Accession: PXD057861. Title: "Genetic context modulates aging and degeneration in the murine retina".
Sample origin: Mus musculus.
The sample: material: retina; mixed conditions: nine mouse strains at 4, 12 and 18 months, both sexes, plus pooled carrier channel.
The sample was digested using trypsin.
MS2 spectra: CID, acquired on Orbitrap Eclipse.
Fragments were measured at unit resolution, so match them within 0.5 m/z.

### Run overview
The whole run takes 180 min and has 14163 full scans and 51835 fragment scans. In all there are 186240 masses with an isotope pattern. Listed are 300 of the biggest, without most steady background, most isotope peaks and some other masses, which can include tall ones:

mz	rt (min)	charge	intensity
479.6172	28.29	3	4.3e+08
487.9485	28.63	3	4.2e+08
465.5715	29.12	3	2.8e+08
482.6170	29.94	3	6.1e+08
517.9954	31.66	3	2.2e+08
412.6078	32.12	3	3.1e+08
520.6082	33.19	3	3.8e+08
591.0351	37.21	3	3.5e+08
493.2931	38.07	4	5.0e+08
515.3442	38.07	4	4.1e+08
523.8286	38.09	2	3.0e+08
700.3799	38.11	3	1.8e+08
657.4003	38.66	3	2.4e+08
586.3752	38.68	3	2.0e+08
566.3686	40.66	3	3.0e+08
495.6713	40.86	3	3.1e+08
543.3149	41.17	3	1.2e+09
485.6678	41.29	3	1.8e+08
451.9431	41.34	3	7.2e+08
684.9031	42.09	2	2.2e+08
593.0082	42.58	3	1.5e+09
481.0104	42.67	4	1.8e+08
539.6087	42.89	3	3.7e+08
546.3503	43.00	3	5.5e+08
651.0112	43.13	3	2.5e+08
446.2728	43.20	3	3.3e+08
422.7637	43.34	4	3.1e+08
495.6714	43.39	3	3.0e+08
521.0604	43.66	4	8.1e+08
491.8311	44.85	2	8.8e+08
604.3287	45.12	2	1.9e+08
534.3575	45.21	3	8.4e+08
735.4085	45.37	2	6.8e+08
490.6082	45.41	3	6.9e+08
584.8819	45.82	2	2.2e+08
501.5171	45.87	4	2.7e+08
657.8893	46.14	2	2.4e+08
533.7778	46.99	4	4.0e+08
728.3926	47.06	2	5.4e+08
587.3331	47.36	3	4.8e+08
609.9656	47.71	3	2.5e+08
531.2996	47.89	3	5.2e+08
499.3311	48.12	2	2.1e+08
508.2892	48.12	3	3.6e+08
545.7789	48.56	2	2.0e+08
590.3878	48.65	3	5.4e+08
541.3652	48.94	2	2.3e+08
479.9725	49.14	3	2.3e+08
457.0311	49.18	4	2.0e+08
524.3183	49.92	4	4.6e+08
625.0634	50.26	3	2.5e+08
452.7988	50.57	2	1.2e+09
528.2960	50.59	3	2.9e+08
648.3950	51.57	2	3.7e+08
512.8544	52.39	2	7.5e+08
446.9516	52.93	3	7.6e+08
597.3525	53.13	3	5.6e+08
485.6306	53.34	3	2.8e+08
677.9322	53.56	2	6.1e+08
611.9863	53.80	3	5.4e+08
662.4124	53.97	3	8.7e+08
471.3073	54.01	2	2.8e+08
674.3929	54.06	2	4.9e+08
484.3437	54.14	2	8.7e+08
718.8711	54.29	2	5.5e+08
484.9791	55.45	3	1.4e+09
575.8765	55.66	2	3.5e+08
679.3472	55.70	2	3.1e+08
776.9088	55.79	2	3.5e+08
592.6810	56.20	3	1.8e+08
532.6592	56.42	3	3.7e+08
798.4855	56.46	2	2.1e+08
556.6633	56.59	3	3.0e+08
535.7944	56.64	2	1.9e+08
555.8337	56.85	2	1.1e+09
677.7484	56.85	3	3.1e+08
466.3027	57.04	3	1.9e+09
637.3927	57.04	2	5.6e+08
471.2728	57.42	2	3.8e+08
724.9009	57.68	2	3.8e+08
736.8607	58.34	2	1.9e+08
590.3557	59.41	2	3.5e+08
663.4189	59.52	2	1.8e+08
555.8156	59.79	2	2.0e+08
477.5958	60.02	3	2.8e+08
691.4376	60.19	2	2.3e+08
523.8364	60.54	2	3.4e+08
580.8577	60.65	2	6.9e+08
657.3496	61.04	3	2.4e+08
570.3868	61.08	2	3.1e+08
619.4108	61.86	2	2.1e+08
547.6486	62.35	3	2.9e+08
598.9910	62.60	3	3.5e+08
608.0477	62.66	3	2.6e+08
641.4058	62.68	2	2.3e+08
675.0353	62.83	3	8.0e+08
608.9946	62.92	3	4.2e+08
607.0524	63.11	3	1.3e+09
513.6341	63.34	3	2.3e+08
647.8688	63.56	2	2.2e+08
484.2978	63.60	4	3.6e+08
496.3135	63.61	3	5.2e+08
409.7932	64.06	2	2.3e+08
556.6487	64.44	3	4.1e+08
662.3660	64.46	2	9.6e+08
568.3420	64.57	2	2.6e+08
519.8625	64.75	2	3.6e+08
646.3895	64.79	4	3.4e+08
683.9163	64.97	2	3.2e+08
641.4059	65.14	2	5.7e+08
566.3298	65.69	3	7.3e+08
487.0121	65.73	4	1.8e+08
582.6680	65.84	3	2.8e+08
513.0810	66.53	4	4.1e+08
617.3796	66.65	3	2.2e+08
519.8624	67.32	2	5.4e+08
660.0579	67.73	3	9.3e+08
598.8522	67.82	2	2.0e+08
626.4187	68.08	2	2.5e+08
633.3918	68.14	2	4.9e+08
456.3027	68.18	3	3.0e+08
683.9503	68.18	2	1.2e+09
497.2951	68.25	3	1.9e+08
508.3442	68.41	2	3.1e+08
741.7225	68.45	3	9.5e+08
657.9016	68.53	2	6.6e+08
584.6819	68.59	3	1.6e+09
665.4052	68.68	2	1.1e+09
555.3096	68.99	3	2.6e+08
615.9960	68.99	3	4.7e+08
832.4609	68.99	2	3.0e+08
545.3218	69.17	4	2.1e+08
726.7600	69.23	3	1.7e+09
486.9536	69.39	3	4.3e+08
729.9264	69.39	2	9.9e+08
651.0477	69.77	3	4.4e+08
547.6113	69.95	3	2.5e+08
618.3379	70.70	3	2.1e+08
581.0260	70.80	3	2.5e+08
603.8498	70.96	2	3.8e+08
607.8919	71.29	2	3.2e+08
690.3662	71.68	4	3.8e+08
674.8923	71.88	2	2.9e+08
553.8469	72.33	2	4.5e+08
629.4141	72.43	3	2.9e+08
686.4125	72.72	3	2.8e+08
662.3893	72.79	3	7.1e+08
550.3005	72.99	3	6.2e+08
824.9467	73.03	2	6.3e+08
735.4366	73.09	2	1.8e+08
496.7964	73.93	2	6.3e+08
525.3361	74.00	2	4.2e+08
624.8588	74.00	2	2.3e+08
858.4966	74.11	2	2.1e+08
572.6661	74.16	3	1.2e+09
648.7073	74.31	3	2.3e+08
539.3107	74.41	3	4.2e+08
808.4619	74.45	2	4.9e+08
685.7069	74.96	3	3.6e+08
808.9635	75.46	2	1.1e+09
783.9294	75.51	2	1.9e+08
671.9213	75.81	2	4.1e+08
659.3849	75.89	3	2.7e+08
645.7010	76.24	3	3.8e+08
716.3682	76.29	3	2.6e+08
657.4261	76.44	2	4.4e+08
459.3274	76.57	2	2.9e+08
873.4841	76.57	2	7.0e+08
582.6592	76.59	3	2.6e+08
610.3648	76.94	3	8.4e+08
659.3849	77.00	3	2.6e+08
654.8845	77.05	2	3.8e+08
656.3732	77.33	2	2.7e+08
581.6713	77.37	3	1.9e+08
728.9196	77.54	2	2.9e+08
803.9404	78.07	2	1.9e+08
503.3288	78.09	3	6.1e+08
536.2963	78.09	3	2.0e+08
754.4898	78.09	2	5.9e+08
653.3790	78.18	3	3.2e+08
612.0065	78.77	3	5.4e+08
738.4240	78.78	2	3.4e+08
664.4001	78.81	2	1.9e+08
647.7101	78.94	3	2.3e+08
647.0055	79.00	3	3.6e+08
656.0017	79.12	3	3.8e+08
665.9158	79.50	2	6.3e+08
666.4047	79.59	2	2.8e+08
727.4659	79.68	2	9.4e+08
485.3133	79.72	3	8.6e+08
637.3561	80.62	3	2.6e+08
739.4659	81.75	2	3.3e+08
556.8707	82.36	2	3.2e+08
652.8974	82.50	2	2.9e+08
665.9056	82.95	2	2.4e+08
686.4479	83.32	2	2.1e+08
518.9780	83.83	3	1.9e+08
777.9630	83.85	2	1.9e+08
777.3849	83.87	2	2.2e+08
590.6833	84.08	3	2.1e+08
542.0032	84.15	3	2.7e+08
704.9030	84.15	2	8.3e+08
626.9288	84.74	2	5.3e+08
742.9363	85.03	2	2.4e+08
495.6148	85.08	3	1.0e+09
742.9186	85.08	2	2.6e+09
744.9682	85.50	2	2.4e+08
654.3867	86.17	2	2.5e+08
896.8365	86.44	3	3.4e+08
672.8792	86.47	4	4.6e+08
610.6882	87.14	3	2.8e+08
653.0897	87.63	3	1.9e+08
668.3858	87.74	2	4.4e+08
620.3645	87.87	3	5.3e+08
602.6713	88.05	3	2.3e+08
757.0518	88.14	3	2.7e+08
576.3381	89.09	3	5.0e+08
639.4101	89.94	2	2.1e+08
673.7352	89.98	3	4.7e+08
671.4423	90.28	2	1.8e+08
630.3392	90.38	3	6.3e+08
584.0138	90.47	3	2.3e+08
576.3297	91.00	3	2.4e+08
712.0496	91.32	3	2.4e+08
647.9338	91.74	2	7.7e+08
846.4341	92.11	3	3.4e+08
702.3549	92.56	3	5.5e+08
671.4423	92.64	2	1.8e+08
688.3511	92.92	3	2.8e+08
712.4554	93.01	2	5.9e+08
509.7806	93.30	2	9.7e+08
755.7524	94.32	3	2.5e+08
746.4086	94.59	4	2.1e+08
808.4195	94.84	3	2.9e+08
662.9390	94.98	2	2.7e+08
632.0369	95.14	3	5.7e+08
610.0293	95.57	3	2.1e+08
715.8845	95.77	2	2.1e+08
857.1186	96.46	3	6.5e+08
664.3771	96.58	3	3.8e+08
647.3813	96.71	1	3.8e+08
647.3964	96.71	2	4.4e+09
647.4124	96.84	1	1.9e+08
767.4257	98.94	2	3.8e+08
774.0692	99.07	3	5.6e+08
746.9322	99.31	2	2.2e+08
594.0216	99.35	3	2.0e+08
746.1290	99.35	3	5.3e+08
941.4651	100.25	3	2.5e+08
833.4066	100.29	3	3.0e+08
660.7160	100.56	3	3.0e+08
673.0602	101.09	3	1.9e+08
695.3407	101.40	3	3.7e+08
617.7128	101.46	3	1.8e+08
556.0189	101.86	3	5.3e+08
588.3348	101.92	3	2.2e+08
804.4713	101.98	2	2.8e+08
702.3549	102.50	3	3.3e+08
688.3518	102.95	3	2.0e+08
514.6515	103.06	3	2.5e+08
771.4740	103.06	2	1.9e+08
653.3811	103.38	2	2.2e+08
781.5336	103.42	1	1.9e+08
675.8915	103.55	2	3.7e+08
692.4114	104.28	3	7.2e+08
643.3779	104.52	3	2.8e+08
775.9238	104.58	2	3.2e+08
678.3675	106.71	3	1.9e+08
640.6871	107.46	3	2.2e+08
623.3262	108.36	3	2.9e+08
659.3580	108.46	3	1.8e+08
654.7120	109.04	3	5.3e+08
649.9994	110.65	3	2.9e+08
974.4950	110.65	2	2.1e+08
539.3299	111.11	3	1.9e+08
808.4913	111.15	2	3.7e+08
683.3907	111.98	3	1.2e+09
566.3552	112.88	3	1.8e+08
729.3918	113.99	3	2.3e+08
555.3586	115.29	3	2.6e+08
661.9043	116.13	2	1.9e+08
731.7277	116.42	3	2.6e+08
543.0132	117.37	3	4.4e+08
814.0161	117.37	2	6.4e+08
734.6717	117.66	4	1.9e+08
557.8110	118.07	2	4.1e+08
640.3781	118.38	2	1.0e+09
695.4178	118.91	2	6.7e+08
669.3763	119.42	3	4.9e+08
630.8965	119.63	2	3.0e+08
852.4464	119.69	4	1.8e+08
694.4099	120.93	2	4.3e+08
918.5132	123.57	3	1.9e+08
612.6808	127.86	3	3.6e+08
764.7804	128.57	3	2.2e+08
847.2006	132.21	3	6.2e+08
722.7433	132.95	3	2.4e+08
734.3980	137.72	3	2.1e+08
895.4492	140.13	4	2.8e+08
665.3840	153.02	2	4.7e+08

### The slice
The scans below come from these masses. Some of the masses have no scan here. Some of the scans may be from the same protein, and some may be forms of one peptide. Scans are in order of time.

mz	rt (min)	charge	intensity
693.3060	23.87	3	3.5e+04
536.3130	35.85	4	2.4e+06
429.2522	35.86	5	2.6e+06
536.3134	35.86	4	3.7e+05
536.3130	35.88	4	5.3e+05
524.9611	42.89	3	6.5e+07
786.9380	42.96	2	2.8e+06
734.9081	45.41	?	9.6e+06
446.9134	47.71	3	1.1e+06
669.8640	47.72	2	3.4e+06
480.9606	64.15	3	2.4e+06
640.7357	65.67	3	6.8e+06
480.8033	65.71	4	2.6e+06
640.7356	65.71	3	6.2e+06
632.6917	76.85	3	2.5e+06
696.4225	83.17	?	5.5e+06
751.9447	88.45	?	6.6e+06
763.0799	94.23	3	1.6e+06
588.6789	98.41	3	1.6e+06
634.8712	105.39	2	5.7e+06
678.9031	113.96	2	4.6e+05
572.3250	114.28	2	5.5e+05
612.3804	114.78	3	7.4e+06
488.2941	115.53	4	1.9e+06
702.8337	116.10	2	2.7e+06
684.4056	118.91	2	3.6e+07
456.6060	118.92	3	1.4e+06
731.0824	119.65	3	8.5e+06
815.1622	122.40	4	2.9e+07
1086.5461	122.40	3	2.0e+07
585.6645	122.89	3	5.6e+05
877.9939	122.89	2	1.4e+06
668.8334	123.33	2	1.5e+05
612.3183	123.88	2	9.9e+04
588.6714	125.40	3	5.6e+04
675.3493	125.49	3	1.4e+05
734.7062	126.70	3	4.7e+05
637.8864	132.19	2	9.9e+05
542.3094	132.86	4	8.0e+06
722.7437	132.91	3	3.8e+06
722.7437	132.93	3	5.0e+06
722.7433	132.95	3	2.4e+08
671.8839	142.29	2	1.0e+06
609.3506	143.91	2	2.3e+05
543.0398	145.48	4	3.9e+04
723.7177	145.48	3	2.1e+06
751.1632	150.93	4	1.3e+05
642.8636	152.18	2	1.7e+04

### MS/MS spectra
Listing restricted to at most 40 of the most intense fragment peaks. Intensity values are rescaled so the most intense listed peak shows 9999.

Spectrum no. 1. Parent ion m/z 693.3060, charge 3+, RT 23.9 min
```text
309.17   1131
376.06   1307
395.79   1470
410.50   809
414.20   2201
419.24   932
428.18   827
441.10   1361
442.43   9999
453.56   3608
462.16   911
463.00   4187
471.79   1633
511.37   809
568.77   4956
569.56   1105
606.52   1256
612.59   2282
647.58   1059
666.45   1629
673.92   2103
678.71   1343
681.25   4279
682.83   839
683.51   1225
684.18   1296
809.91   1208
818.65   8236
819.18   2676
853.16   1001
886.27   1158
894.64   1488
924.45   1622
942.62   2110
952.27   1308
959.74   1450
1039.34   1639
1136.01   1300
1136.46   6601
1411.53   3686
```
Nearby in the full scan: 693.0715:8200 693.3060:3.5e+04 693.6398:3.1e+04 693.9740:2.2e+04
Assigned peaks: b1 = 442.43 | y14^2 = 818.65 | y9 = 1136.46 | y9^2 = 568.77 | y12 = 1411.53 | y10^2 = 612.59 | a1 = 414.20 | b6 = 942.62 | y8 = 1039.34 | b6^2 = 471.79 | b6-18 = 924.45 | b14^2 = 952.27 | y14-18^2 = 809.91 | y6 = 853.16 | b5^2 = 428.18
Peptide: [TMTpro]-HPQTSSPGEC[Carbamidomethyl]C[Carbamidomethyl]QDDR (prob. 99%)
Protein: Erbin (Erbin, Q80TH2)

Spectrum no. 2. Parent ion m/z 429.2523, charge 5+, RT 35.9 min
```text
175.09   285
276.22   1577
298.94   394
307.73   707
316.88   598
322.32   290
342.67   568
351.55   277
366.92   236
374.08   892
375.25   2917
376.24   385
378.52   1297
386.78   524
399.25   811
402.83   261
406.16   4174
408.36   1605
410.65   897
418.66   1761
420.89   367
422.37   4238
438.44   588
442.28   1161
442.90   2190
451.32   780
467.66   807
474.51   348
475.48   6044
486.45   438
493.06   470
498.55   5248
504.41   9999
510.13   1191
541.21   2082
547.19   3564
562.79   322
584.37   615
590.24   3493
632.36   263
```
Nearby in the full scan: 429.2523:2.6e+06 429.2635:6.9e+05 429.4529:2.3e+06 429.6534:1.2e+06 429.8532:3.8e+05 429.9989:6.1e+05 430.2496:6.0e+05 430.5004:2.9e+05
Assigned peaks: y4 = 504.41 | b7^3 = 475.48 | b9^3 = 547.19 | b10^3 = 590.24 | y3 = 375.25 | y2 = 276.22 | y9^2 = 510.13 | b1 = 442.28 | y3 M+1 = 376.24 | y8^2 = 474.51 | y1 = 175.09 | y5 = 632.36
Peptide: [TMTpro]-HK[TMTpro]HIAEVSQEVTR (prob. 95%)
Protein: Syntaxin-binding protein 1 (Stxbp1, O08599)

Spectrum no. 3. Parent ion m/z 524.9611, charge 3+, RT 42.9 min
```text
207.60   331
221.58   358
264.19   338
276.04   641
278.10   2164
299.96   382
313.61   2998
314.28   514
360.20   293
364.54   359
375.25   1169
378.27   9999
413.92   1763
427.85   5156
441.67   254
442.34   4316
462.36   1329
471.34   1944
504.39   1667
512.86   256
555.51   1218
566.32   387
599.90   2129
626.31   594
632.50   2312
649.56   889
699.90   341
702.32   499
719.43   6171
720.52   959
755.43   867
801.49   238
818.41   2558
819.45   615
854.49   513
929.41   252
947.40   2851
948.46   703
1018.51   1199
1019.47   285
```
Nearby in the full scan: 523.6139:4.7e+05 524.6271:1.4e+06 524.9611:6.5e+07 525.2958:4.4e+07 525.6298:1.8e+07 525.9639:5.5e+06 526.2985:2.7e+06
Relative to scan 2, the neutral mass is about 569.36 Da lighter. Recurring here: scan 2's b1, y2, y3, y4 and y5.
Assigned peaks: b4^2 = 378.27 | y6 = 719.43 | b5^2 = 427.85 | b1 = 442.34 | b3^2 = 313.61 | y8 = 947.40 | y7 = 818.41 | y5 = 632.50 | b2^2 = 278.10 | b8^2 = 599.90 | b6^2 = 471.34 | y4 = 504.39 | b6-18^2 = 462.36 | b2 = 555.51 | y9 = 1018.51 | y3 = 375.25 | y6 M+1 = 720.52 | b9^2 = 649.56 | b4 = 755.43 | y8 M+1 = 948.46 | y2 = 276.04 | y7 M+1 = 819.45 | b3 = 626.31 | b5 = 854.49 | y6-17 = 702.32 | y10^2 = 566.32 | b1^2 = 221.58 | b10^2 = 699.90 | y6^2 = 360.20 | y9 M+1 = 1019.47 | y8-18 = 929.41 | y7-17 = 801.49
Peptide: [TMTpro]-HIAEVSQEVTR (prob. 99%)
Protein: Syntaxin-binding protein 1 (Stxbp1, O08599)

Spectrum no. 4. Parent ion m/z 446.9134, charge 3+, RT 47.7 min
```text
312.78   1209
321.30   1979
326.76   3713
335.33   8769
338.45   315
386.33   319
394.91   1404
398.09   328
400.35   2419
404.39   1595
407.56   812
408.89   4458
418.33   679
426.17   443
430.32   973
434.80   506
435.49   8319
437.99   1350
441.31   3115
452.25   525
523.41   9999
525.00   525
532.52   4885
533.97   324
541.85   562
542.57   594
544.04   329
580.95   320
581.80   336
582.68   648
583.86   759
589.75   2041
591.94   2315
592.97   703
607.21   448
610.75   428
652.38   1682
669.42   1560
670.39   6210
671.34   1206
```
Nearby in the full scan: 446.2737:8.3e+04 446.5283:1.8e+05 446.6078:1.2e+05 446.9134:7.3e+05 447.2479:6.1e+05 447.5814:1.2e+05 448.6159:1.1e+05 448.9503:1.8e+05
Assigned peaks: y4 = 523.41 | b3^2 = 335.33 | b5-18^2 = 435.49 | y5 = 670.39 | b2 = 532.52 | b4^2 = 408.89 | parent-18^3 = 441.31 | y2-17 = 321.30 | b3-17 = 652.38 | y6^2 = 404.39 | b3 = 669.42 | y5 M+1 = 671.34 | b1 = 418.33 | y3 = 452.25
Peptide: [TMTpro]-LNHFANYR (prob. 99%)
Protein: NADH dehydrogenase [ubiquinone] 1 alpha subcomplex subunit 9, mitochondrial (Ndufa9, Q9DC69)

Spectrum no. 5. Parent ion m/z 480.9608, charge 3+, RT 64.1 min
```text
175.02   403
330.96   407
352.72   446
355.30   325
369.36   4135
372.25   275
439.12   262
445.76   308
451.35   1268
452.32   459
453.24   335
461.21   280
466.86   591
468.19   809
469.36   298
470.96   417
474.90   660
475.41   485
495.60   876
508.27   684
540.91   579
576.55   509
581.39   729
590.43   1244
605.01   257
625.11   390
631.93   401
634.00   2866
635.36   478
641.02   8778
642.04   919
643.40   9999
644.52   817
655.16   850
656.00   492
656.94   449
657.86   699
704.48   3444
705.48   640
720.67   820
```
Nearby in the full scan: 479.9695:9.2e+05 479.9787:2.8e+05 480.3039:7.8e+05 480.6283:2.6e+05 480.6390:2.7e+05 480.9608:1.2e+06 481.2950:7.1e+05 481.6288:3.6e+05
Assigned peaks: b3^2 = 369.36 | y6 = 704.48 | b8^2 = 634.00 | b7^2 = 590.43 | b1 = 468.19 | b2 = 581.39 | y4 = 508.27 | y6 M+1 = 705.48 | b6^2 = 540.91 | y6^2 = 352.72 | y1 = 175.02 | b1 M+1 = 469.36
Peptide: [TMTpro]-YIRPVFVSR (prob. 99%)
Protein: Lysophosphatidylcholine acyltransferase 1 (Lpcat1, Q3TFD2)

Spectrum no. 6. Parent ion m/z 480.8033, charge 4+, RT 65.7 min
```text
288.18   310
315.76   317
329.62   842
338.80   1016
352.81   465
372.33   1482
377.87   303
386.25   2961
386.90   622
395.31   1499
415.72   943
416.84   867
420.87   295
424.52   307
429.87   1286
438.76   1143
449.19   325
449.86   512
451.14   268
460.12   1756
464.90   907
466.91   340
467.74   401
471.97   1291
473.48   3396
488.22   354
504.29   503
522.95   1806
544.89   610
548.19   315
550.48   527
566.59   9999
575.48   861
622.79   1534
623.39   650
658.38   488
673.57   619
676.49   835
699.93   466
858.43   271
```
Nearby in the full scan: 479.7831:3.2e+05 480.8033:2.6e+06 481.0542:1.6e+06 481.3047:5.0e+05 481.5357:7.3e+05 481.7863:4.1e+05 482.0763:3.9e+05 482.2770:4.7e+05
Assigned peaks: y7^2 = 566.59 | y6^2 = 522.95 | y8^2 = 622.79 | b5^2 = 395.31 | b6-18^2 = 429.87 | b6^2 = 438.76 | b4^2 = 338.80 | y8^3 = 415.72 | b3 = 575.48 | b4 = 676.49 | y9^2 = 673.57 | b8^2 = 544.89 | b2 = 504.29 | b4-18 = 658.38 | y3^2 = 352.81
Peptide: [TMTpro]-AQATISVLQK[TMTpro]PR (prob. 99%)
Protein: Neuroplastin (Nptn, P97300)

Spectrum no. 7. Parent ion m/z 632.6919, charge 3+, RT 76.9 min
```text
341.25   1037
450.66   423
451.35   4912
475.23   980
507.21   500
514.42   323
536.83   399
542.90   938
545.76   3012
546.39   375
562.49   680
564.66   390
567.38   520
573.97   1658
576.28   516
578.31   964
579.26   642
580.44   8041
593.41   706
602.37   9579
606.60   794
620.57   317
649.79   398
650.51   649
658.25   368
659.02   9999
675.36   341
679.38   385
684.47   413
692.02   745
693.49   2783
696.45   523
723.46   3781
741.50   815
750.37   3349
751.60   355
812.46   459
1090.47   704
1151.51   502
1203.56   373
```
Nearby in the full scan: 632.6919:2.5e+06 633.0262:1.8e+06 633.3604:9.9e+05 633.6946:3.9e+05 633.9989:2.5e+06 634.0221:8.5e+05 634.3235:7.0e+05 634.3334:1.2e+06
Assigned peaks: b10^2 = 659.02 | b9^2 = 602.37 | y2 = 580.44 | y1 = 451.35 | b11^2 = 723.46 | b5 = 750.37 | b8^2 = 545.76 | y3 = 693.49 | y7^2 = 573.97 | b9-18^2 = 593.41 | b8 = 1090.47 | y2-18 = 562.49 | b8-18^2 = 536.83 | b4 = 679.38 | b9 = 1203.56 | y3-18 = 675.36
Peptide: [TMTpro]-TGSEAPQDLLEK[TMTpro] (prob. 99%)
Protein: Thimet oligopeptidase (Thop1, Q8C1A5)

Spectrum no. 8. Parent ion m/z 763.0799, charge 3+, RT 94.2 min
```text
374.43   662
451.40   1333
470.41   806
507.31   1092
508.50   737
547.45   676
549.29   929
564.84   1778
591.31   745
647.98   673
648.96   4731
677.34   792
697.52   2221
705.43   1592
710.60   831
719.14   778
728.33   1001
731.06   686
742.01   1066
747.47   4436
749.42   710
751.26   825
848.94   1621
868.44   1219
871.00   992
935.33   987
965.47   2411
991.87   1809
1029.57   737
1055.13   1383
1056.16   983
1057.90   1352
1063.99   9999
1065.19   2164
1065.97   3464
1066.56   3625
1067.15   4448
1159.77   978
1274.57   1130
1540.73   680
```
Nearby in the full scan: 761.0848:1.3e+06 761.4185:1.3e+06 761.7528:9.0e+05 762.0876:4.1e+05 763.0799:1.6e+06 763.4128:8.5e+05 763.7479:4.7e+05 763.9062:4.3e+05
Assigned peaks: none
Peptide: none found

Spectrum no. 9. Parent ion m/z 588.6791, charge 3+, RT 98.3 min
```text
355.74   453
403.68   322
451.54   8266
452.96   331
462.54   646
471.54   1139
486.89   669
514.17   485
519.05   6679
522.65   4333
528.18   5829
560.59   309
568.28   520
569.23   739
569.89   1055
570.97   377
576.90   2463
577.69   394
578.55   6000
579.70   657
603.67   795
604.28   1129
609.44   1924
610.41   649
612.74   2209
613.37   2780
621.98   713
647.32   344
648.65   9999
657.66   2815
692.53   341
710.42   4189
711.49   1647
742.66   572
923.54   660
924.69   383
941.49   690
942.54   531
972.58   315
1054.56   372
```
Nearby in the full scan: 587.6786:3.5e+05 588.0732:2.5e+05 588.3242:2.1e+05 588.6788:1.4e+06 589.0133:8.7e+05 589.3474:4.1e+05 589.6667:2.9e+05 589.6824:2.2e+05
Assigned peaks: y1 = 451.54 | b7-18^2 = 519.05 | b8^2 = 578.55 | b7^2 = 528.18 | y2 = 522.65 | y4 = 710.42 | b10^2 = 657.66 | y9^2 = 613.37 | y3 = 609.44 | y4 M+1 = 711.49 | b6^2 = 471.54 | y9-18^2 = 604.28 | b9^2 = 621.98 | b6 = 941.49 | b6-18 = 923.54 | y3 M+1 = 610.41 | b6 M+1 = 942.54 | y4^2 = 355.74 | b7 = 1054.56 | y4-18 = 692.53
Peptide: [TMTpro]-FSPFGTITSAK[TMTpro] (prob. 99%)
Protein: Polyadenylate-binding protein 1 (Pabpc1, P29341)

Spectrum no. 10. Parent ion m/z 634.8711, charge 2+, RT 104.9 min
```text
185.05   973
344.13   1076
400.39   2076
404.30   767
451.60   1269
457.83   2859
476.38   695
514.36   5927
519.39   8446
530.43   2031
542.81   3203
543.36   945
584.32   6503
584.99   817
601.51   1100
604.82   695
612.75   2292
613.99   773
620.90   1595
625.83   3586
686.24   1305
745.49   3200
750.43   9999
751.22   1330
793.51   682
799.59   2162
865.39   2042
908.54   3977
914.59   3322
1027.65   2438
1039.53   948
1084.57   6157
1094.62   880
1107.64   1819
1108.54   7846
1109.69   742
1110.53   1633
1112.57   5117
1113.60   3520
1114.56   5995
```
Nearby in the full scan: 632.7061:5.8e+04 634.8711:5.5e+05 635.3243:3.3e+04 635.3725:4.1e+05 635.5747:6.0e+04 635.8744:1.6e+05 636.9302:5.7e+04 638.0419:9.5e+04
Assigned peaks: y5 = 750.43 | b2 = 519.39 | b5 = 908.54 | parent-18^2 = 625.83 | b4 = 745.49 | y6 = 865.39 | y2-17 = 344.13 | b6 = 1094.62 | b1 = 404.30
Peptide: [TMTpro]-VDLLYWR (prob. 98%)
Protein: Reticulon-4 (Rtn4, Q99P72)

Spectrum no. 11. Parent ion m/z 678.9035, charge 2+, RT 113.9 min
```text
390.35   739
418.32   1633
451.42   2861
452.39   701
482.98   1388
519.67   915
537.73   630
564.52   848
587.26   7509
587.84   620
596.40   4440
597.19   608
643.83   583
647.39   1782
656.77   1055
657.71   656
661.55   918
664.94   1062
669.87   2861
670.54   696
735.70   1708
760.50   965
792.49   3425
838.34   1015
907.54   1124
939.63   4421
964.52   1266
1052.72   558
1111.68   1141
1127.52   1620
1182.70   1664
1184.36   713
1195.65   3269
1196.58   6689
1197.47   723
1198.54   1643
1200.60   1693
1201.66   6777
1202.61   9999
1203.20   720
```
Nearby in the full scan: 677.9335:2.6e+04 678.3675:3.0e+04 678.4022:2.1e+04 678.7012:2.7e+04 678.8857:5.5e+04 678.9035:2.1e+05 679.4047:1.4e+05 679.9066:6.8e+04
Assigned peaks: y8 = 939.63 | parent-18^2 = 669.87 | b3 = 647.39 | b8 = 1182.70 | b1 = 418.32 | b6 = 964.52 | b7 = 1111.68 | b5 = 907.54 | y7 = 838.34 | b4 = 760.50 | a1 = 390.35
Peptide: [TMTpro]-LTQLFGFAR (prob. 99%)
Protein: Dipeptidyl peptidase 2 (Dpp7, Q9ET22)

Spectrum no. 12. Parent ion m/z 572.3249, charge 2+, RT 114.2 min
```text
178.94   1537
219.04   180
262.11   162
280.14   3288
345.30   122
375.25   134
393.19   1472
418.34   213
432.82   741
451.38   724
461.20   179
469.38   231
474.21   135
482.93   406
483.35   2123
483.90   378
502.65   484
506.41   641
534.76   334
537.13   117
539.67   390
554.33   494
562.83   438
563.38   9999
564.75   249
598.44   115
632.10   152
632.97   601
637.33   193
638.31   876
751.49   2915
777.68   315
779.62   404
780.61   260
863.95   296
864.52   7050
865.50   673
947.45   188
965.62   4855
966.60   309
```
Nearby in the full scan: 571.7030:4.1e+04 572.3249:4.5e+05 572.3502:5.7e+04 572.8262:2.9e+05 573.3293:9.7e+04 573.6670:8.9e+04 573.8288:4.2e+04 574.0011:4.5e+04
Assigned peaks: parent-18^2 = 563.38 | b5 = 864.52 | b6 = 965.62 | y2 = 280.14 | b4 = 751.49 | y1 = 178.94 | y3 = 393.19 | b3 = 638.31 | b5 M+1 = 865.50 | y4 = 506.41 | b6 M+1 = 966.60 | b1 = 418.34
Peptide: [TMTpro]-LGYILTC[Carbamidomethyl] (prob. 99%)
Protein: Creatine kinase B-type (Ckb, Q04447) (or a close relative)

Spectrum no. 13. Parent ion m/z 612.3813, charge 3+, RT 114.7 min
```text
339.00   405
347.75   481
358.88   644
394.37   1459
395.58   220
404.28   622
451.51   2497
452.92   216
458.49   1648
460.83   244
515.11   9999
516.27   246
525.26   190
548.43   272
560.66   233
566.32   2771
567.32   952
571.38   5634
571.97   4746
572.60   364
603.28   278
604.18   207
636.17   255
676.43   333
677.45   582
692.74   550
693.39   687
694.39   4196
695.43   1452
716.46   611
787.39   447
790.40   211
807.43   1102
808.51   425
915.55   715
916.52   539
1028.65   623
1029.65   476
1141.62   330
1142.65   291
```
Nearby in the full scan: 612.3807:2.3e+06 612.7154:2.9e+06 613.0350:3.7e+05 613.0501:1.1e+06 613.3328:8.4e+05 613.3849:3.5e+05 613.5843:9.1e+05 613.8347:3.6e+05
Assigned peaks: b7^2 = 515.11 | b8^2 = 571.38 | y3 = 694.39 | y2 = 566.32 | b6^2 = 458.49 | b5^2 = 394.37 | y3 M+1 = 695.43 | y4 = 807.43 | y2 M+1 = 567.32 | b6 = 915.55 | b7 = 1028.65 | y4^2 = 404.28 | b4 = 716.46 | y3-17 = 677.45 | b6 M+1 = 916.52 | y3^2 = 347.75 | b7 M+1 = 1029.65 | b5 = 787.39 | y4 M+1 = 808.51 | y3-18 = 676.43 | b8 = 1141.62 | b8 M+1 = 1142.65 | b3 = 603.28 | y5^2 = 460.83
Peptide: [TMTpro]-NALLAQLIQDK[TMTpro] (prob. 99%)
Protein: Syntaxin-binding protein 1 (Stxbp1, O08599)

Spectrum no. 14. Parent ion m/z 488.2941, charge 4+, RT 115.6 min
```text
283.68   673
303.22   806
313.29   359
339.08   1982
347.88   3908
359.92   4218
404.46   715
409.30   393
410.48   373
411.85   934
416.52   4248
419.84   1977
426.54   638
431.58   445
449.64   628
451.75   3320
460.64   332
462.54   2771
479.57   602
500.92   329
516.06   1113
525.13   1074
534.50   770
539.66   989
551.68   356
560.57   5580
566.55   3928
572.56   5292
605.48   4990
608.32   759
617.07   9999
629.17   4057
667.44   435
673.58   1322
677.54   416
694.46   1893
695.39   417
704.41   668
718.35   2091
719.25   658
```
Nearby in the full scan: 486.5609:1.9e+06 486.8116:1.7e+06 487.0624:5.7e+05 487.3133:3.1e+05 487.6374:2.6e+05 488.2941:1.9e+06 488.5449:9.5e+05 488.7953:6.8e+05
Relative to scan 13, this peptide measures about 115.03 Da heavier. Recurring here: scan 13's y2, y3 and y3^2. Shifted by that mass, divided by the ion's charge: scan 13's b3 to 718.35 (b4 here), b7^2 to 572.56 (b8^2 here), b8^2 to 629.17 (b9^2 here).
Assigned peaks: y8^2 = 617.07 | y7^2 = 560.57 | b8^2 = 572.56 | b3 = 605.48 | b9^2 = 629.17 | y2 = 566.55 | y3^2 = 347.88 | b6^2 or y1 = 451.75 | b4 = 718.35 | y3 = 694.46 | y9^2 = 673.58 | b7^2 or y6-18^2 = 516.06 | y6^2 = 525.13 | b2 = 534.50 | b4 M+1 = 719.25 | y3 M+1 = 695.39 | y3-17 = 677.54
Peptide: [TMTpro]-DNALLAQLIQDK[TMTpro] (prob. 99%)
Protein: Syntaxin-binding protein 1 (Stxbp1, O08599)

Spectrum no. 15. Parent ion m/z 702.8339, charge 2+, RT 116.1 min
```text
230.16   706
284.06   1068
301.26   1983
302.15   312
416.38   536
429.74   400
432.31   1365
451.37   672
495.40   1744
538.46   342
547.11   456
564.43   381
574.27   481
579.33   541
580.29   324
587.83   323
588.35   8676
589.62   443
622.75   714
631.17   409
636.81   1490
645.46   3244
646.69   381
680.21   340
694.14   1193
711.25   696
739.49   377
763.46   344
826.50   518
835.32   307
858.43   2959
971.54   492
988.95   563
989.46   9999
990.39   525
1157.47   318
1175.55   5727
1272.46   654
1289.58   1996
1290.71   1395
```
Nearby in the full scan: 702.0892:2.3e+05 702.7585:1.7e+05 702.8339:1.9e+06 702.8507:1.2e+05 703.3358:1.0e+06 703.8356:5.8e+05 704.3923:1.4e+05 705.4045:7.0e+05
Assigned peaks: b5 = 989.46 | b6 = 1175.55 | b4 = 858.43 | b7 = 1289.58 | b7 M+1 = 1290.71 | y2 = 230.16 | b3 = 711.25 | y3 = 416.38 | b5 M+1 = 990.39 | b5-18 = 971.54 | y4 = 547.11 | b2-18 = 564.43 | b6-18 = 1157.47
Peptide: [TMTpro]-NYEFMWNP (prob. 99%)
Protein: Creatine kinase B-type (Ckb, Q04447)

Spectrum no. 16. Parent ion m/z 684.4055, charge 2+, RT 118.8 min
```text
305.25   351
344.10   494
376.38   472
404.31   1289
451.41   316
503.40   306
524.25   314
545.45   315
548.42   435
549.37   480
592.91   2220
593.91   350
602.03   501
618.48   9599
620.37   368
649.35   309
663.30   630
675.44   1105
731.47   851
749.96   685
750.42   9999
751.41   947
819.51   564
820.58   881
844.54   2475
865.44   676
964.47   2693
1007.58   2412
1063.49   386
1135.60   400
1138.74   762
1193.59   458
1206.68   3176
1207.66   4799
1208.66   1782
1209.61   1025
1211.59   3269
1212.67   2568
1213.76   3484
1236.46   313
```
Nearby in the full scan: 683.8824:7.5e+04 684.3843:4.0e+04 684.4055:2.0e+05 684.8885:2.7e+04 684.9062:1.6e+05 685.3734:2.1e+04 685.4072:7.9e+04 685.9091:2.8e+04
Relative to scan 10, this peptide measures about 99.07 Da heavier. The peaks in common include scan 10's b1, y5 and y6. Shifted by that mass: that scan's b2 to 618.48 (b3 here), b4 to 844.54 (b5 here), b5 to 1007.58 (b6 here), b6 to 1193.59 (b7 here).
Assigned peaks: y5 = 750.42 | b3 = 618.48 | y7 = 964.47 | b5 = 844.54 | b6 = 1007.58 | b1 = 404.31 | parent-18^2 = 675.44 | y5 M+1 = 751.41 | b4 = 731.47 | y6 = 865.44 | y2-17 = 344.10 | a1 = 376.38 | b7 = 1193.59 | y4-17 = 620.37 | y3 = 524.25 | b2 = 503.40
Peptide: [TMTpro]-VVDLLYWR (prob. 99%)
Protein: Reticulon-4 (Rtn4, Q99P72)

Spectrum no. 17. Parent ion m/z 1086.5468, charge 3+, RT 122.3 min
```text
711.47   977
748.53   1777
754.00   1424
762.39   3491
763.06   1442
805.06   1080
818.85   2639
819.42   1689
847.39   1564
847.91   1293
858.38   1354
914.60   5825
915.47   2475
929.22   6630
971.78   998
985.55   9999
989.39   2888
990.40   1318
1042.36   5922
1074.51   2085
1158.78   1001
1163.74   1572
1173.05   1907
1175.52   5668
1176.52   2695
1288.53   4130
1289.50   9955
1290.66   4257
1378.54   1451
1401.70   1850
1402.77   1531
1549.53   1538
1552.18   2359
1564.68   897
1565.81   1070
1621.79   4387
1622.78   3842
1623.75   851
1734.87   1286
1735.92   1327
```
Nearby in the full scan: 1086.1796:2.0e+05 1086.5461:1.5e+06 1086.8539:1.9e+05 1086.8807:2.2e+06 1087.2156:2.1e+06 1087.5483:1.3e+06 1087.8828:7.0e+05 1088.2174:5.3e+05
Against scan 15, the neutral mass is about 1852.97 Da heavier. The peaks in common include that scan's b4, b5 and b7.
Assigned peaks: b7 = 1289.50 | b12^2 = 929.22 | y19^2 or b14^2 = 1042.36 | y9 = 914.60 | y11 or b6 = 1175.52 | y15 = 1621.79 | b7 M+1 = 1290.66 | y12 = 1288.53 | y15 M+1 = 1622.78 | b9^2 = 762.39 | b5 = 989.39 | b10^2 = 818.85 | y9 M+1 = 915.47 | y10 = 1074.51 | b16^2 = 1173.05 | y13 = 1401.70 | b16-18^2 = 1163.74 | b11^2 = 847.39 | y13 M+1 = 1402.77 | b20^2 = 1378.54 | b4 = 858.38 | y16 M+1 = 1735.92 | b5 M+1 = 990.40 | y16 = 1734.87 | y14 M+1 = 1565.81 | y14 = 1564.68
Peptide: [TMTpro]-NYEFMWNPHLGYILTC[Carbamidomethyl]PSNLGTGLR (prob. 99%)
Protein: Creatine kinase B-type (Ckb, Q04447)

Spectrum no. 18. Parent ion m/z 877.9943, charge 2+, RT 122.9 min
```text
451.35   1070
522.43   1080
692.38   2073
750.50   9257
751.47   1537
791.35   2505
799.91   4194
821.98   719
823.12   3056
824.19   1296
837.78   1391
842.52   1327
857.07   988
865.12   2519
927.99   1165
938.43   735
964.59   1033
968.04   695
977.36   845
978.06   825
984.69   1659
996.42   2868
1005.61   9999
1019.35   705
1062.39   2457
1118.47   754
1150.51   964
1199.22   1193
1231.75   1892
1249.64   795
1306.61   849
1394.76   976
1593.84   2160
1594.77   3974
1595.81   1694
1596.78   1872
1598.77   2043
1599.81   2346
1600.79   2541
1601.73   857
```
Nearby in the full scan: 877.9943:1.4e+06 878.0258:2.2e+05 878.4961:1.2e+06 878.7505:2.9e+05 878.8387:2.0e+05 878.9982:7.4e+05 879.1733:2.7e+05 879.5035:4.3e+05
Compared with scan 16, this peptide measures about 387.18 Da heavier. Recurring here: scan 16's y5 and y7. Shifted by that mass: scan 16's b1 to 791.35 (b6 here), b3 to 1005.61 (b8 here), b4 to 1118.47 (b9 here), b5 to 1231.75 (b10 here), b6 to 1394.76 (b11 here).
Assigned peaks: b8 = 1005.61 | y5 = 750.50 | b6 = 791.35 | b5 = 692.38 | b10 = 1231.75 | y5 M+1 = 751.47 | y7 = 964.59 | b11 = 1394.76 | y11 = 1306.61 | y10 = 1249.64 | b9 = 1118.47
Peptide: [TMTpro]-GSGSVVVDLLYWR (prob. 99%)
Protein: a variant or close relative of Reticulon-4 (Rtn4, Q99P72)

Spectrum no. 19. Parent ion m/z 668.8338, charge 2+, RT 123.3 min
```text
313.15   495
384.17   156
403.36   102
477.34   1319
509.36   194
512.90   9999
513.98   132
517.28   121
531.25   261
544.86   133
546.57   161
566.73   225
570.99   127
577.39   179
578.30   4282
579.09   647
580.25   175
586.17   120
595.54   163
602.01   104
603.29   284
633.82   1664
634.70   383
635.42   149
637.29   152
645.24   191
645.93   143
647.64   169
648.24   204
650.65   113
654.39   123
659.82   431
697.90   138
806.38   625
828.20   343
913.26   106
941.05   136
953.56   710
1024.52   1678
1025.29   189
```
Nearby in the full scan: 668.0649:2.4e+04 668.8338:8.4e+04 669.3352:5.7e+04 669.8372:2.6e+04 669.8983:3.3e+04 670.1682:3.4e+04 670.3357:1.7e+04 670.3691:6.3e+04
Assigned peaks: a3 = 578.30 | b7 = 1024.52 | b6 = 953.56 | b5 = 806.38 | y2 = 313.15 | parent-18^2 = 659.82 | y4 = 531.25
Peptide: [TMTpro]-GFPAEFAMY (prob. 99%)
Protein: Casein kinase I isoform alpha (Csnk1a1, Q8BK63)

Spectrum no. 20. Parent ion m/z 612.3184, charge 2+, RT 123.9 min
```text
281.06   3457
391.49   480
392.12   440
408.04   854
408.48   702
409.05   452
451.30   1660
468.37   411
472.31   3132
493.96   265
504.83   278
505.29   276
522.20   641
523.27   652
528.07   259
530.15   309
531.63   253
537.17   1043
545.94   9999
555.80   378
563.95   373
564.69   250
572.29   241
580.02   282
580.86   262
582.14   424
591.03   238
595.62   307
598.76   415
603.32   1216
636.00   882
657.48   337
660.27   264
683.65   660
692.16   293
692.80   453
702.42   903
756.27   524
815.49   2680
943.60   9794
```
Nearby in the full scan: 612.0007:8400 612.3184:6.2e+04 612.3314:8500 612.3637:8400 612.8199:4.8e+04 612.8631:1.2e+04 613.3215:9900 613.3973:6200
Assigned peaks: b5 = 943.60 | y2 = 281.06 | b4 = 815.49 | parent-18^2 = 603.32 | b2-18 = 537.17 | b3 = 702.42 | y4 = 522.20 | y6 = 756.27 | y3-17 = 392.12 | b1 = 468.37 | y4-17 = 505.29
Peptide: [TMTpro]-YSFLQFD (prob. 99%)
Protein: Serine/threonine-protein phosphatase 2A catalytic subunit alpha isoform (Ppp2ca, P63330) (or a close relative)

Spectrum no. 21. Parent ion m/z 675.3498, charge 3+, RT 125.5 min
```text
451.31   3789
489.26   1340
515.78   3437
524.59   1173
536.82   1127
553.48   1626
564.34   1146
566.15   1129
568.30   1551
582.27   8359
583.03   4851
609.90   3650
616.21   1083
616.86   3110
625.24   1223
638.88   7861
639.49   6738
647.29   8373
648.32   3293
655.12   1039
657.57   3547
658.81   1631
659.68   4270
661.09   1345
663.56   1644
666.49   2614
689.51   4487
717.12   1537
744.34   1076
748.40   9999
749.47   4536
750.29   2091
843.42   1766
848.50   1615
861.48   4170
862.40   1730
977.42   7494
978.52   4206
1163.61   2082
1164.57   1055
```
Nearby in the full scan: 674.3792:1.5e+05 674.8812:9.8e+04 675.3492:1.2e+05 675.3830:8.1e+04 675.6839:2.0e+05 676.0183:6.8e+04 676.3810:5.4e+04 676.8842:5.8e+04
Assigned peaks: y6 = 748.40 | y5 = 647.29 | b7^2 = 582.27 | b8^2 = 638.88 | b6 = 977.42 | y6 M+1 = 749.47 | b9^2 = 689.51 | b6 M+1 = 978.52 | y7 = 861.48 | b7 = 1163.61 | y7 M+1 = 862.40 | b5 = 848.50 | b6^2 = 489.26 | y8^2 = 524.59 | b7 M+1 = 1164.57
Peptide: [TMTpro]-EELGDEWLTPDLFR (prob. 90%)
Protein: Deoxyribose-phosphate aldolase (Dera, Q91YP3)

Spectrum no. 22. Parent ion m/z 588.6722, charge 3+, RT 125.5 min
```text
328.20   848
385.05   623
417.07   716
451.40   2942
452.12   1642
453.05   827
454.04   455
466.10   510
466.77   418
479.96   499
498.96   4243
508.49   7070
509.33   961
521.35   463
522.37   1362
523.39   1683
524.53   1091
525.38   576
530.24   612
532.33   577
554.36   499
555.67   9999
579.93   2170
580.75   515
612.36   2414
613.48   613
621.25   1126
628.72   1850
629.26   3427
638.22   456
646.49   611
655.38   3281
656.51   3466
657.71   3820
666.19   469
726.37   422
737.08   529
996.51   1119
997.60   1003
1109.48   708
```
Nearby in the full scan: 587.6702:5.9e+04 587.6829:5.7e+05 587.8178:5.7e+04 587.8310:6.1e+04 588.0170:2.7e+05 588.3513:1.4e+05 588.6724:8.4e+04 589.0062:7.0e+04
Assigned peaks: b6^2 = 555.67 | y2 = 508.49 | b5^2 = 498.96 | b8^2 = 657.71 | b7^2 = 629.26 | y3 = 655.38 | y1 = 451.40 | b5 = 996.51 | y2 M+1 = 509.33 | y3^2 = 328.20 | b6 = 1109.48 | y4^2 = 385.05 | b2 = 532.33
Peptide: [TMTpro]-QVWDYLFGK[TMTpro] (prob. 99%)
Protein: Actin-related protein 6 (Actr6, Q9D864)

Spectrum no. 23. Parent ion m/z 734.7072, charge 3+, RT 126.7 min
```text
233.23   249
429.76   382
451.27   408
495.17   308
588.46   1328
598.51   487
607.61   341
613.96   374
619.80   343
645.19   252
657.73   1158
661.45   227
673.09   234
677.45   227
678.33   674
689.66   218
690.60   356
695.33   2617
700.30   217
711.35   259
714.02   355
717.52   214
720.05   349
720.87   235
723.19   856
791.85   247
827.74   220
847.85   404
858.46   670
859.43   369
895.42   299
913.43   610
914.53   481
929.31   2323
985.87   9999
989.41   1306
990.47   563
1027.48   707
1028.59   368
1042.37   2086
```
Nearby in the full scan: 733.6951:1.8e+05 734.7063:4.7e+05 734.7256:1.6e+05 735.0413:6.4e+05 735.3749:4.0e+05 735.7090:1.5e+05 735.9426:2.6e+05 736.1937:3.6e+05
Compared with scan 15, this peptide measures about 797.45 Da heavier. Shared peaks include scan 15's b3, b4 and b5. Shifted by that mass: that scan's y2 to 1027.48 (y9 here).
Assigned peaks: b13^2 = 985.87 | b12^2 = 929.31 | b14^2 = 1042.37 | b6^2 = 588.46 | b5 = 989.41 | y9 = 1027.48 | b4 = 858.46 | y8 = 913.43 | b5 M+1 = 990.47 | b4 M+1 = 859.43 | y9 M+1 = 1028.59 | b3 = 711.35 | y2 = 233.23
Peptide: [TMTpro]-NYEFMWNPHLGYILT (prob. 99%)
Protein: Creatine kinase B-type (Ckb, Q04447)

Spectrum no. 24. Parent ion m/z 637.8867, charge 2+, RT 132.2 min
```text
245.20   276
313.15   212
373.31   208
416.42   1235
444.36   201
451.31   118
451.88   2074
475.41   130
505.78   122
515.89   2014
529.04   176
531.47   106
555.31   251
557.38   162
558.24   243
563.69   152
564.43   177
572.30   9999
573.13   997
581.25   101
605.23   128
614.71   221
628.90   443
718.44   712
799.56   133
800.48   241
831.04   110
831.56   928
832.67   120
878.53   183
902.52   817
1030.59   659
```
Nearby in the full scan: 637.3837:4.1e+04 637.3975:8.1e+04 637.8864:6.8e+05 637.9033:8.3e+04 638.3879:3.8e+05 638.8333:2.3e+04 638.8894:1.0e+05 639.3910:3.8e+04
Assigned peaks: b5 = 831.56 | b6 = 902.52 | b4 = 718.44 | b7 = 1030.59 | parent-18^2 = 628.90 | y2 = 245.20 | y3 = 373.31 | y4 = 444.36 | b5 M+1 = 832.67
Peptide: [TMTpro]-DNALLAQLI (prob. 99%)
Protein: Syntaxin-binding protein 1 (Stxbp1, O08599)

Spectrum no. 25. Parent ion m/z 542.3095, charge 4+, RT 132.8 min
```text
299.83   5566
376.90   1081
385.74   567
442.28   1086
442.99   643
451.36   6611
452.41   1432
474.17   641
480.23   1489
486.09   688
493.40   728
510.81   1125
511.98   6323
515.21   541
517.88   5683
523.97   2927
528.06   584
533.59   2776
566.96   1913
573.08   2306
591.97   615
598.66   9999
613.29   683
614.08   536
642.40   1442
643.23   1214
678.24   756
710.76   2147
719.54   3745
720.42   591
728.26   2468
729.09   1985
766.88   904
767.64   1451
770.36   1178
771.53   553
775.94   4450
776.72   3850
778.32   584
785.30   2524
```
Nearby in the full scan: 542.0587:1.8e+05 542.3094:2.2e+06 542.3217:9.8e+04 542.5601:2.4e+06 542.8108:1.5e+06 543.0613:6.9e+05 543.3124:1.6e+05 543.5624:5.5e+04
Assigned peaks: y2 = 598.66 | y1 = 451.36 | y2^2 = 299.83 | b11-18^2 = 775.94 | b10-18^2 = 719.54 | b11^2 = 785.30 | y8^2 = 642.40 | b4 = 770.36 | y7^2 = 591.97 | y6^2 = 528.06 | y11^2 = 778.32 | b4 M+1 = 771.53
Peptide: [TMTpro]-FC[Carbamidomethyl]TGLTQIETLFK[TMTpro] (prob. 99%)
Protein: Creatine kinase B-type (Ckb, Q04447)

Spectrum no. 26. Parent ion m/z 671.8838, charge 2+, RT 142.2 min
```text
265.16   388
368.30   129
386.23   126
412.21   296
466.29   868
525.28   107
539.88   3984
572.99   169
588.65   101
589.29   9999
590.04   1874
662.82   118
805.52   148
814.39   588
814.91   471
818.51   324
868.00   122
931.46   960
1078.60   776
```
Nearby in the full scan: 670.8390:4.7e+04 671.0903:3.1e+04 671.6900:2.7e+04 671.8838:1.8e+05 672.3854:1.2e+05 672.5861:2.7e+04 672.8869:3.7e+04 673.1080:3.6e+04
Assigned peaks: b6 = 931.46 | b7 = 1078.60 | y2 = 265.16 | y3 = 412.21 | y4 = 525.28
Peptide: [TMTpro]-TTPDVIFVF (prob. 90%)
Protein: Small ribosomal subunit protein eS24 (Rps24, P62849)

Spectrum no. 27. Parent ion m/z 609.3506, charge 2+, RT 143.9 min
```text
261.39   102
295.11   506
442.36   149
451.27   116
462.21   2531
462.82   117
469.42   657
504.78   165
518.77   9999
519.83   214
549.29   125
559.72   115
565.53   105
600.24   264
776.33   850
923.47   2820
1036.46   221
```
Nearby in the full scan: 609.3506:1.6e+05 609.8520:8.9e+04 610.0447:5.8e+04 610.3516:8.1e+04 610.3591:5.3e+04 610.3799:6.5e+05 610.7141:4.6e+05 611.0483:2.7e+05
Assigned peaks: b6 = 923.47 | b5 = 776.33 | y2 = 295.11 | parent-18^2 = 600.24 | b7 = 1036.46 | b2 = 549.29
Peptide: [TMTpro]-MIGGLFIY (prob. 99%)
Protein: AP-2 complex subunit mu (Ap2m1, P84091)

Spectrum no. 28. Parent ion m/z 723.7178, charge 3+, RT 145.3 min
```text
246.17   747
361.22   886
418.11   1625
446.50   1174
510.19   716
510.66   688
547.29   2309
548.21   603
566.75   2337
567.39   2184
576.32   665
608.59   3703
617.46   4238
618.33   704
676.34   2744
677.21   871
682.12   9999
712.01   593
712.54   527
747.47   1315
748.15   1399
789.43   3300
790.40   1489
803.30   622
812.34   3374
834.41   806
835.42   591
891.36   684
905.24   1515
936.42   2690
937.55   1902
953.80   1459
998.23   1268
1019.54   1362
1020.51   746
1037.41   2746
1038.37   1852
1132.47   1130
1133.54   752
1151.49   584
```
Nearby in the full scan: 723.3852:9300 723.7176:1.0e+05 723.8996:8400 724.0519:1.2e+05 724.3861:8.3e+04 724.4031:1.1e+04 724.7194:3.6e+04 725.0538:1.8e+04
Assigned peaks: b10-18^2 = 682.12 | b9^2 = 617.46 | b9-18^2 = 608.59 | b12^2 = 812.34 | y6 = 789.43 | y8 = 1037.41 | y5 = 676.34 | y7 = 936.42 | b8^2 or y9-18^2 = 566.75 | y4 = 547.29 | y7 M+1 = 937.55 | y8 M+1 = 1038.37 | b13^2 = 905.24 | y6 M+1 = 790.40 | b7 = 1019.54 | b11^2 = 747.47 | b15^2 = 998.23 | y3 = 361.22 | y5 M+1 = 677.21 | b5 = 834.41 | y2 = 246.17 | b6 = 891.36 | y4 M+1 = 548.21
Peptide: [TMTpro]-LMGDLGQLTFLEWDAR (prob. 99%)
Protein: NADH dehydrogenase [ubiquinone] 1 alpha subcomplex subunit 9, mitochondrial (Ndufa9, Q9DC69)

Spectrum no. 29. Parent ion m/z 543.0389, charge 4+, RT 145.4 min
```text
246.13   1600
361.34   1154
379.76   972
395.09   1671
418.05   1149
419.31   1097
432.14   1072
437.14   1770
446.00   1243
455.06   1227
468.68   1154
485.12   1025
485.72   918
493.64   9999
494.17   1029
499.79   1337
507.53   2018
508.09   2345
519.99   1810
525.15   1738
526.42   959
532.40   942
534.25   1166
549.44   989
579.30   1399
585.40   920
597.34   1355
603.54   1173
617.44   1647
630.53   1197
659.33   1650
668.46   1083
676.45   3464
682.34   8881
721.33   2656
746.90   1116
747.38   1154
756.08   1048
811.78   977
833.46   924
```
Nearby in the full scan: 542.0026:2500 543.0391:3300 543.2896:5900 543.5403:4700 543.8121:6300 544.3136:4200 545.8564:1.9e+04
Same neutral mass as scan 28, at another charge and at about the same time. Shared peaks include scan 28's b9^2, b11^2, y2 and y5.
Assigned peaks: b10-18^2 = 682.34 | y5 = 676.45 | b4 = 721.33 | y5-17 or y11-18^2 = 659.33 | b9^2 = 617.44 | y2 = 246.13 | y3 or b4^2 = 361.34 | b11^2 = 747.38 | y11^2 = 668.46 | b2 = 549.44
Peptide: [TMTpro]-LMGDLGQLTFLEWDAR (prob. 99%)
Protein: NADH dehydrogenase [ubiquinone] 1 alpha subcomplex subunit 9, mitochondrial (Ndufa9, Q9DC69)

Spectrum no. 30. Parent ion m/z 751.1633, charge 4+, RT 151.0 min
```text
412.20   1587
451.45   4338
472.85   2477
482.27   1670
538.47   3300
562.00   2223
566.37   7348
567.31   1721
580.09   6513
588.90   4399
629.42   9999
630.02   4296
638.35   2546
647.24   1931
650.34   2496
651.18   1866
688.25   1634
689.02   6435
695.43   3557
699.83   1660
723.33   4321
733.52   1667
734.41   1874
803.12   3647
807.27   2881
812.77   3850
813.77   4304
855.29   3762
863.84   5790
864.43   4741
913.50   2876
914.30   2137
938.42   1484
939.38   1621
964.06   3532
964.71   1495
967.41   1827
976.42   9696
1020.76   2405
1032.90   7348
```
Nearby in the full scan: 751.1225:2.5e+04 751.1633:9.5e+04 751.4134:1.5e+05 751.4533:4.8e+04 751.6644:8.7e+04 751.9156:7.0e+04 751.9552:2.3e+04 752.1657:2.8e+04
Assigned peaks: b16^2 = 976.42 | y2 = 566.37 | b17^2 = 1032.90 | b11^2 = 689.02 | y12^2 = 863.84 | y1 = 451.45 | y11^2 = 813.77 | b13^2 = 803.12 | y3 = 695.43 | y14^2 = 964.06 | y13^2 = 913.50 | y15^2 = 1020.76 | y7^2 = 562.00 | b4 = 647.24 | y2 M+1 = 567.31 | y5 = 938.42
Peptide: [TMTpro]-TALGVSELTVTDLFQAIDQEDK[TMTpro] (prob. 99%)
Protein: Lysophosphatidylcholine acyltransferase 1 (Lpcat1, Q3TFD2)

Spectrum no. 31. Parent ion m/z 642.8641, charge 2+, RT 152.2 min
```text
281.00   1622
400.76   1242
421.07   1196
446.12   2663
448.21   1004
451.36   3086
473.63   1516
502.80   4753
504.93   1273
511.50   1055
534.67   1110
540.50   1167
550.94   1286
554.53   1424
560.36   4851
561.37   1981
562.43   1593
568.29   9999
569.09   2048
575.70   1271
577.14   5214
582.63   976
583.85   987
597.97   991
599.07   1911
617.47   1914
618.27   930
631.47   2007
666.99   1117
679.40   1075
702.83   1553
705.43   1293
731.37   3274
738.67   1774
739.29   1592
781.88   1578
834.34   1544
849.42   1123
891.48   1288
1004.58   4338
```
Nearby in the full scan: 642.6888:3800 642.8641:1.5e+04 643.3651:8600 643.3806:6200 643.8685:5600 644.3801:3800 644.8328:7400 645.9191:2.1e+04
Assigned peaks: b6 = 1004.58 | b4 = 731.37 | y2 = 281.00 | b5 = 891.48 | y7-18 = 849.42
Peptide: [TMTpro]-LSLLC[Carbamidomethyl]IDF (prob. 80%)
Protein: Thimet oligopeptidase (Thop1, Q8C1A5), if the peptide is right

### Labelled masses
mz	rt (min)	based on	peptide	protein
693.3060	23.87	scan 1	[TMTpro]-HPQTSSPGEC[Carbamidomethyl]C[Carbamidomethyl]QDDR	Erbin
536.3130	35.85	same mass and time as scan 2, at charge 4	[TMTpro]-HK[TMTpro]HIAEVSQEVTR	Stxbp1
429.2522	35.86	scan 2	[TMTpro]-HK[TMTpro]HIAEVSQEVTR	Stxbp1
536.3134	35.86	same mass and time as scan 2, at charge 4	[TMTpro]-HK[TMTpro]HIAEVSQEVTR	Stxbp1
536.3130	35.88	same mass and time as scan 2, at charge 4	[TMTpro]-HK[TMTpro]HIAEVSQEVTR	Stxbp1
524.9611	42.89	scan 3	[TMTpro]-HIAEVSQEVTR	Stxbp1
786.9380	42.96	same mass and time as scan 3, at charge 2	[TMTpro]-HIAEVSQEVTR	Stxbp1
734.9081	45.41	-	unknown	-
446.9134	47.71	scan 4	[TMTpro]-LNHFANYR	Ndufa9
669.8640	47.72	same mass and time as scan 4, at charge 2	[TMTpro]-LNHFANYR	Ndufa9
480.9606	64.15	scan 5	[TMTpro]-YIRPVFVSR	Lpcat1
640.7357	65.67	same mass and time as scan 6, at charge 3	[TMTpro]-AQATISVLQK[TMTpro]PR	Nptn
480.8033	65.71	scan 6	[TMTpro]-AQATISVLQK[TMTpro]PR	Nptn
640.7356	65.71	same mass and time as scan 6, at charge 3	[TMTpro]-AQATISVLQK[TMTpro]PR	Nptn
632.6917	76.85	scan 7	[TMTpro]-TGSEAPQDLLEK[TMTpro]	Thop1
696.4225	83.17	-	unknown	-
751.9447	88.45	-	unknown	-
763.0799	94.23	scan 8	unknown	-
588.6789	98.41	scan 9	[TMTpro]-FSPFGTITSAK[TMTpro]	Pabpc1
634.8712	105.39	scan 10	[TMTpro]-VDLLYWR	Rtn4
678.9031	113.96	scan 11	[TMTpro]-LTQLFGFAR	Dpp7
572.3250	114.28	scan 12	[TMTpro]-LGYILTC[Carbamidomethyl]	Ckb (or a close relative)
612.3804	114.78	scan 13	[TMTpro]-NALLAQLIQDK[TMTpro]	Stxbp1
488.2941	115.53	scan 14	[TMTpro]-DNALLAQLIQDK[TMTpro]	Stxbp1
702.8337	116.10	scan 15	[TMTpro]-NYEFMWNP	Ckb
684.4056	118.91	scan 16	[TMTpro]-VVDLLYWR	Rtn4
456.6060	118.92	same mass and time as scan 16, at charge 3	[TMTpro]-VVDLLYWR	Rtn4
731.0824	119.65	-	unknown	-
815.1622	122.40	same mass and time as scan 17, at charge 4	[TMTpro]-NYEFMWNPHLGYILTC[Carbamidomethyl]PSNLGTGLR	Ckb
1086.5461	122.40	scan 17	[TMTpro]-NYEFMWNPHLGYILTC[Carbamidomethyl]PSNLGTGLR	Ckb
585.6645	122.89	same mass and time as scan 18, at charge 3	[TMTpro]-GSGSVVVDLLYWR	a variant or close relative of Rtn4
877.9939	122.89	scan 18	[TMTpro]-GSGSVVVDLLYWR	a variant or close relative of Rtn4
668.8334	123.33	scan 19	[TMTpro]-GFPAEFAMY	Csnk1a1
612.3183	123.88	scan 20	[TMTpro]-YSFLQFD	Ppp2ca (or a close relative)
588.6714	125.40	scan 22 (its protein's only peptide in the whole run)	[TMTpro]-QVWDYLFGK[TMTpro]	Actr6 (rests on one peptide)
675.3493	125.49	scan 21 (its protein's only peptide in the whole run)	[TMTpro]-EELGDEWLTPDLFR	Dera (rests on one peptide)
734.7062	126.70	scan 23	[TMTpro]-NYEFMWNPHLGYILT	Ckb
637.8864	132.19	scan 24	[TMTpro]-DNALLAQLI	Stxbp1
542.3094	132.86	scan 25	[TMTpro]-FC[Carbamidomethyl]TGLTQIETLFK[TMTpro]	Ckb
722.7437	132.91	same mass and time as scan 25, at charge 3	[TMTpro]-FC[Carbamidomethyl]TGLTQIETLFK[TMTpro]	Ckb
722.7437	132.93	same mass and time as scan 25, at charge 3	[TMTpro]-FC[Carbamidomethyl]TGLTQIETLFK[TMTpro]	Ckb
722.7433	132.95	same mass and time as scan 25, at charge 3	[TMTpro]-FC[Carbamidomethyl]TGLTQIETLFK[TMTpro]	Ckb
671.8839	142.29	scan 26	[TMTpro]-TTPDVIFVF	Rps24
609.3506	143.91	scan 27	[TMTpro]-MIGGLFIY	Ap2m1
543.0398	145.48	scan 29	[TMTpro]-LMGDLGQLTFLEWDAR	Ndufa9
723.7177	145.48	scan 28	[TMTpro]-LMGDLGQLTFLEWDAR	Ndufa9
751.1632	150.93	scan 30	[TMTpro]-TALGVSELTVTDLFQAIDQEDK[TMTpro]	Lpcat1
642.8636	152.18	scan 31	[TMTpro]-LSLLC[Carbamidomethyl]IDF (uncertain)	Thop1, if the peptide is right

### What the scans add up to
- Scans 2, 3, 13, 14 and 24: 5 peptides of Syntaxin-binding protein 1 (Stxbp1, O08599). These scans cover residues 197-208 and 293-305 of its 594 residues.
- Scans 4, 28 and 29: 2 peptides of NADH dehydrogenase [ubiquinone] 1 alpha subcomplex subunit 9, mitochondrial (Ndufa9, Q9DC69). These scans cover residues 96-111 and 214-221 of its 377 residues.
- Scans 5 and 30: 2 peptides of Lysophosphatidylcholine acyltransferase 1 (Lpcat1, Q3TFD2). These scans cover residues 169-177 and 447-468 of its 534 residues.
- Scans 10, 16 and 18: 3 peptides of Reticulon-4 (Rtn4, Q99P72) or of its close relatives.
- Scans 12, 15, 17, 23 and 25: 5 peptides of Creatine kinase B-type (Ckb, Q04447). These scans cover residues 253-265 and 268-292 of its 381 residues. 1 of the peptides could also come from a close relative.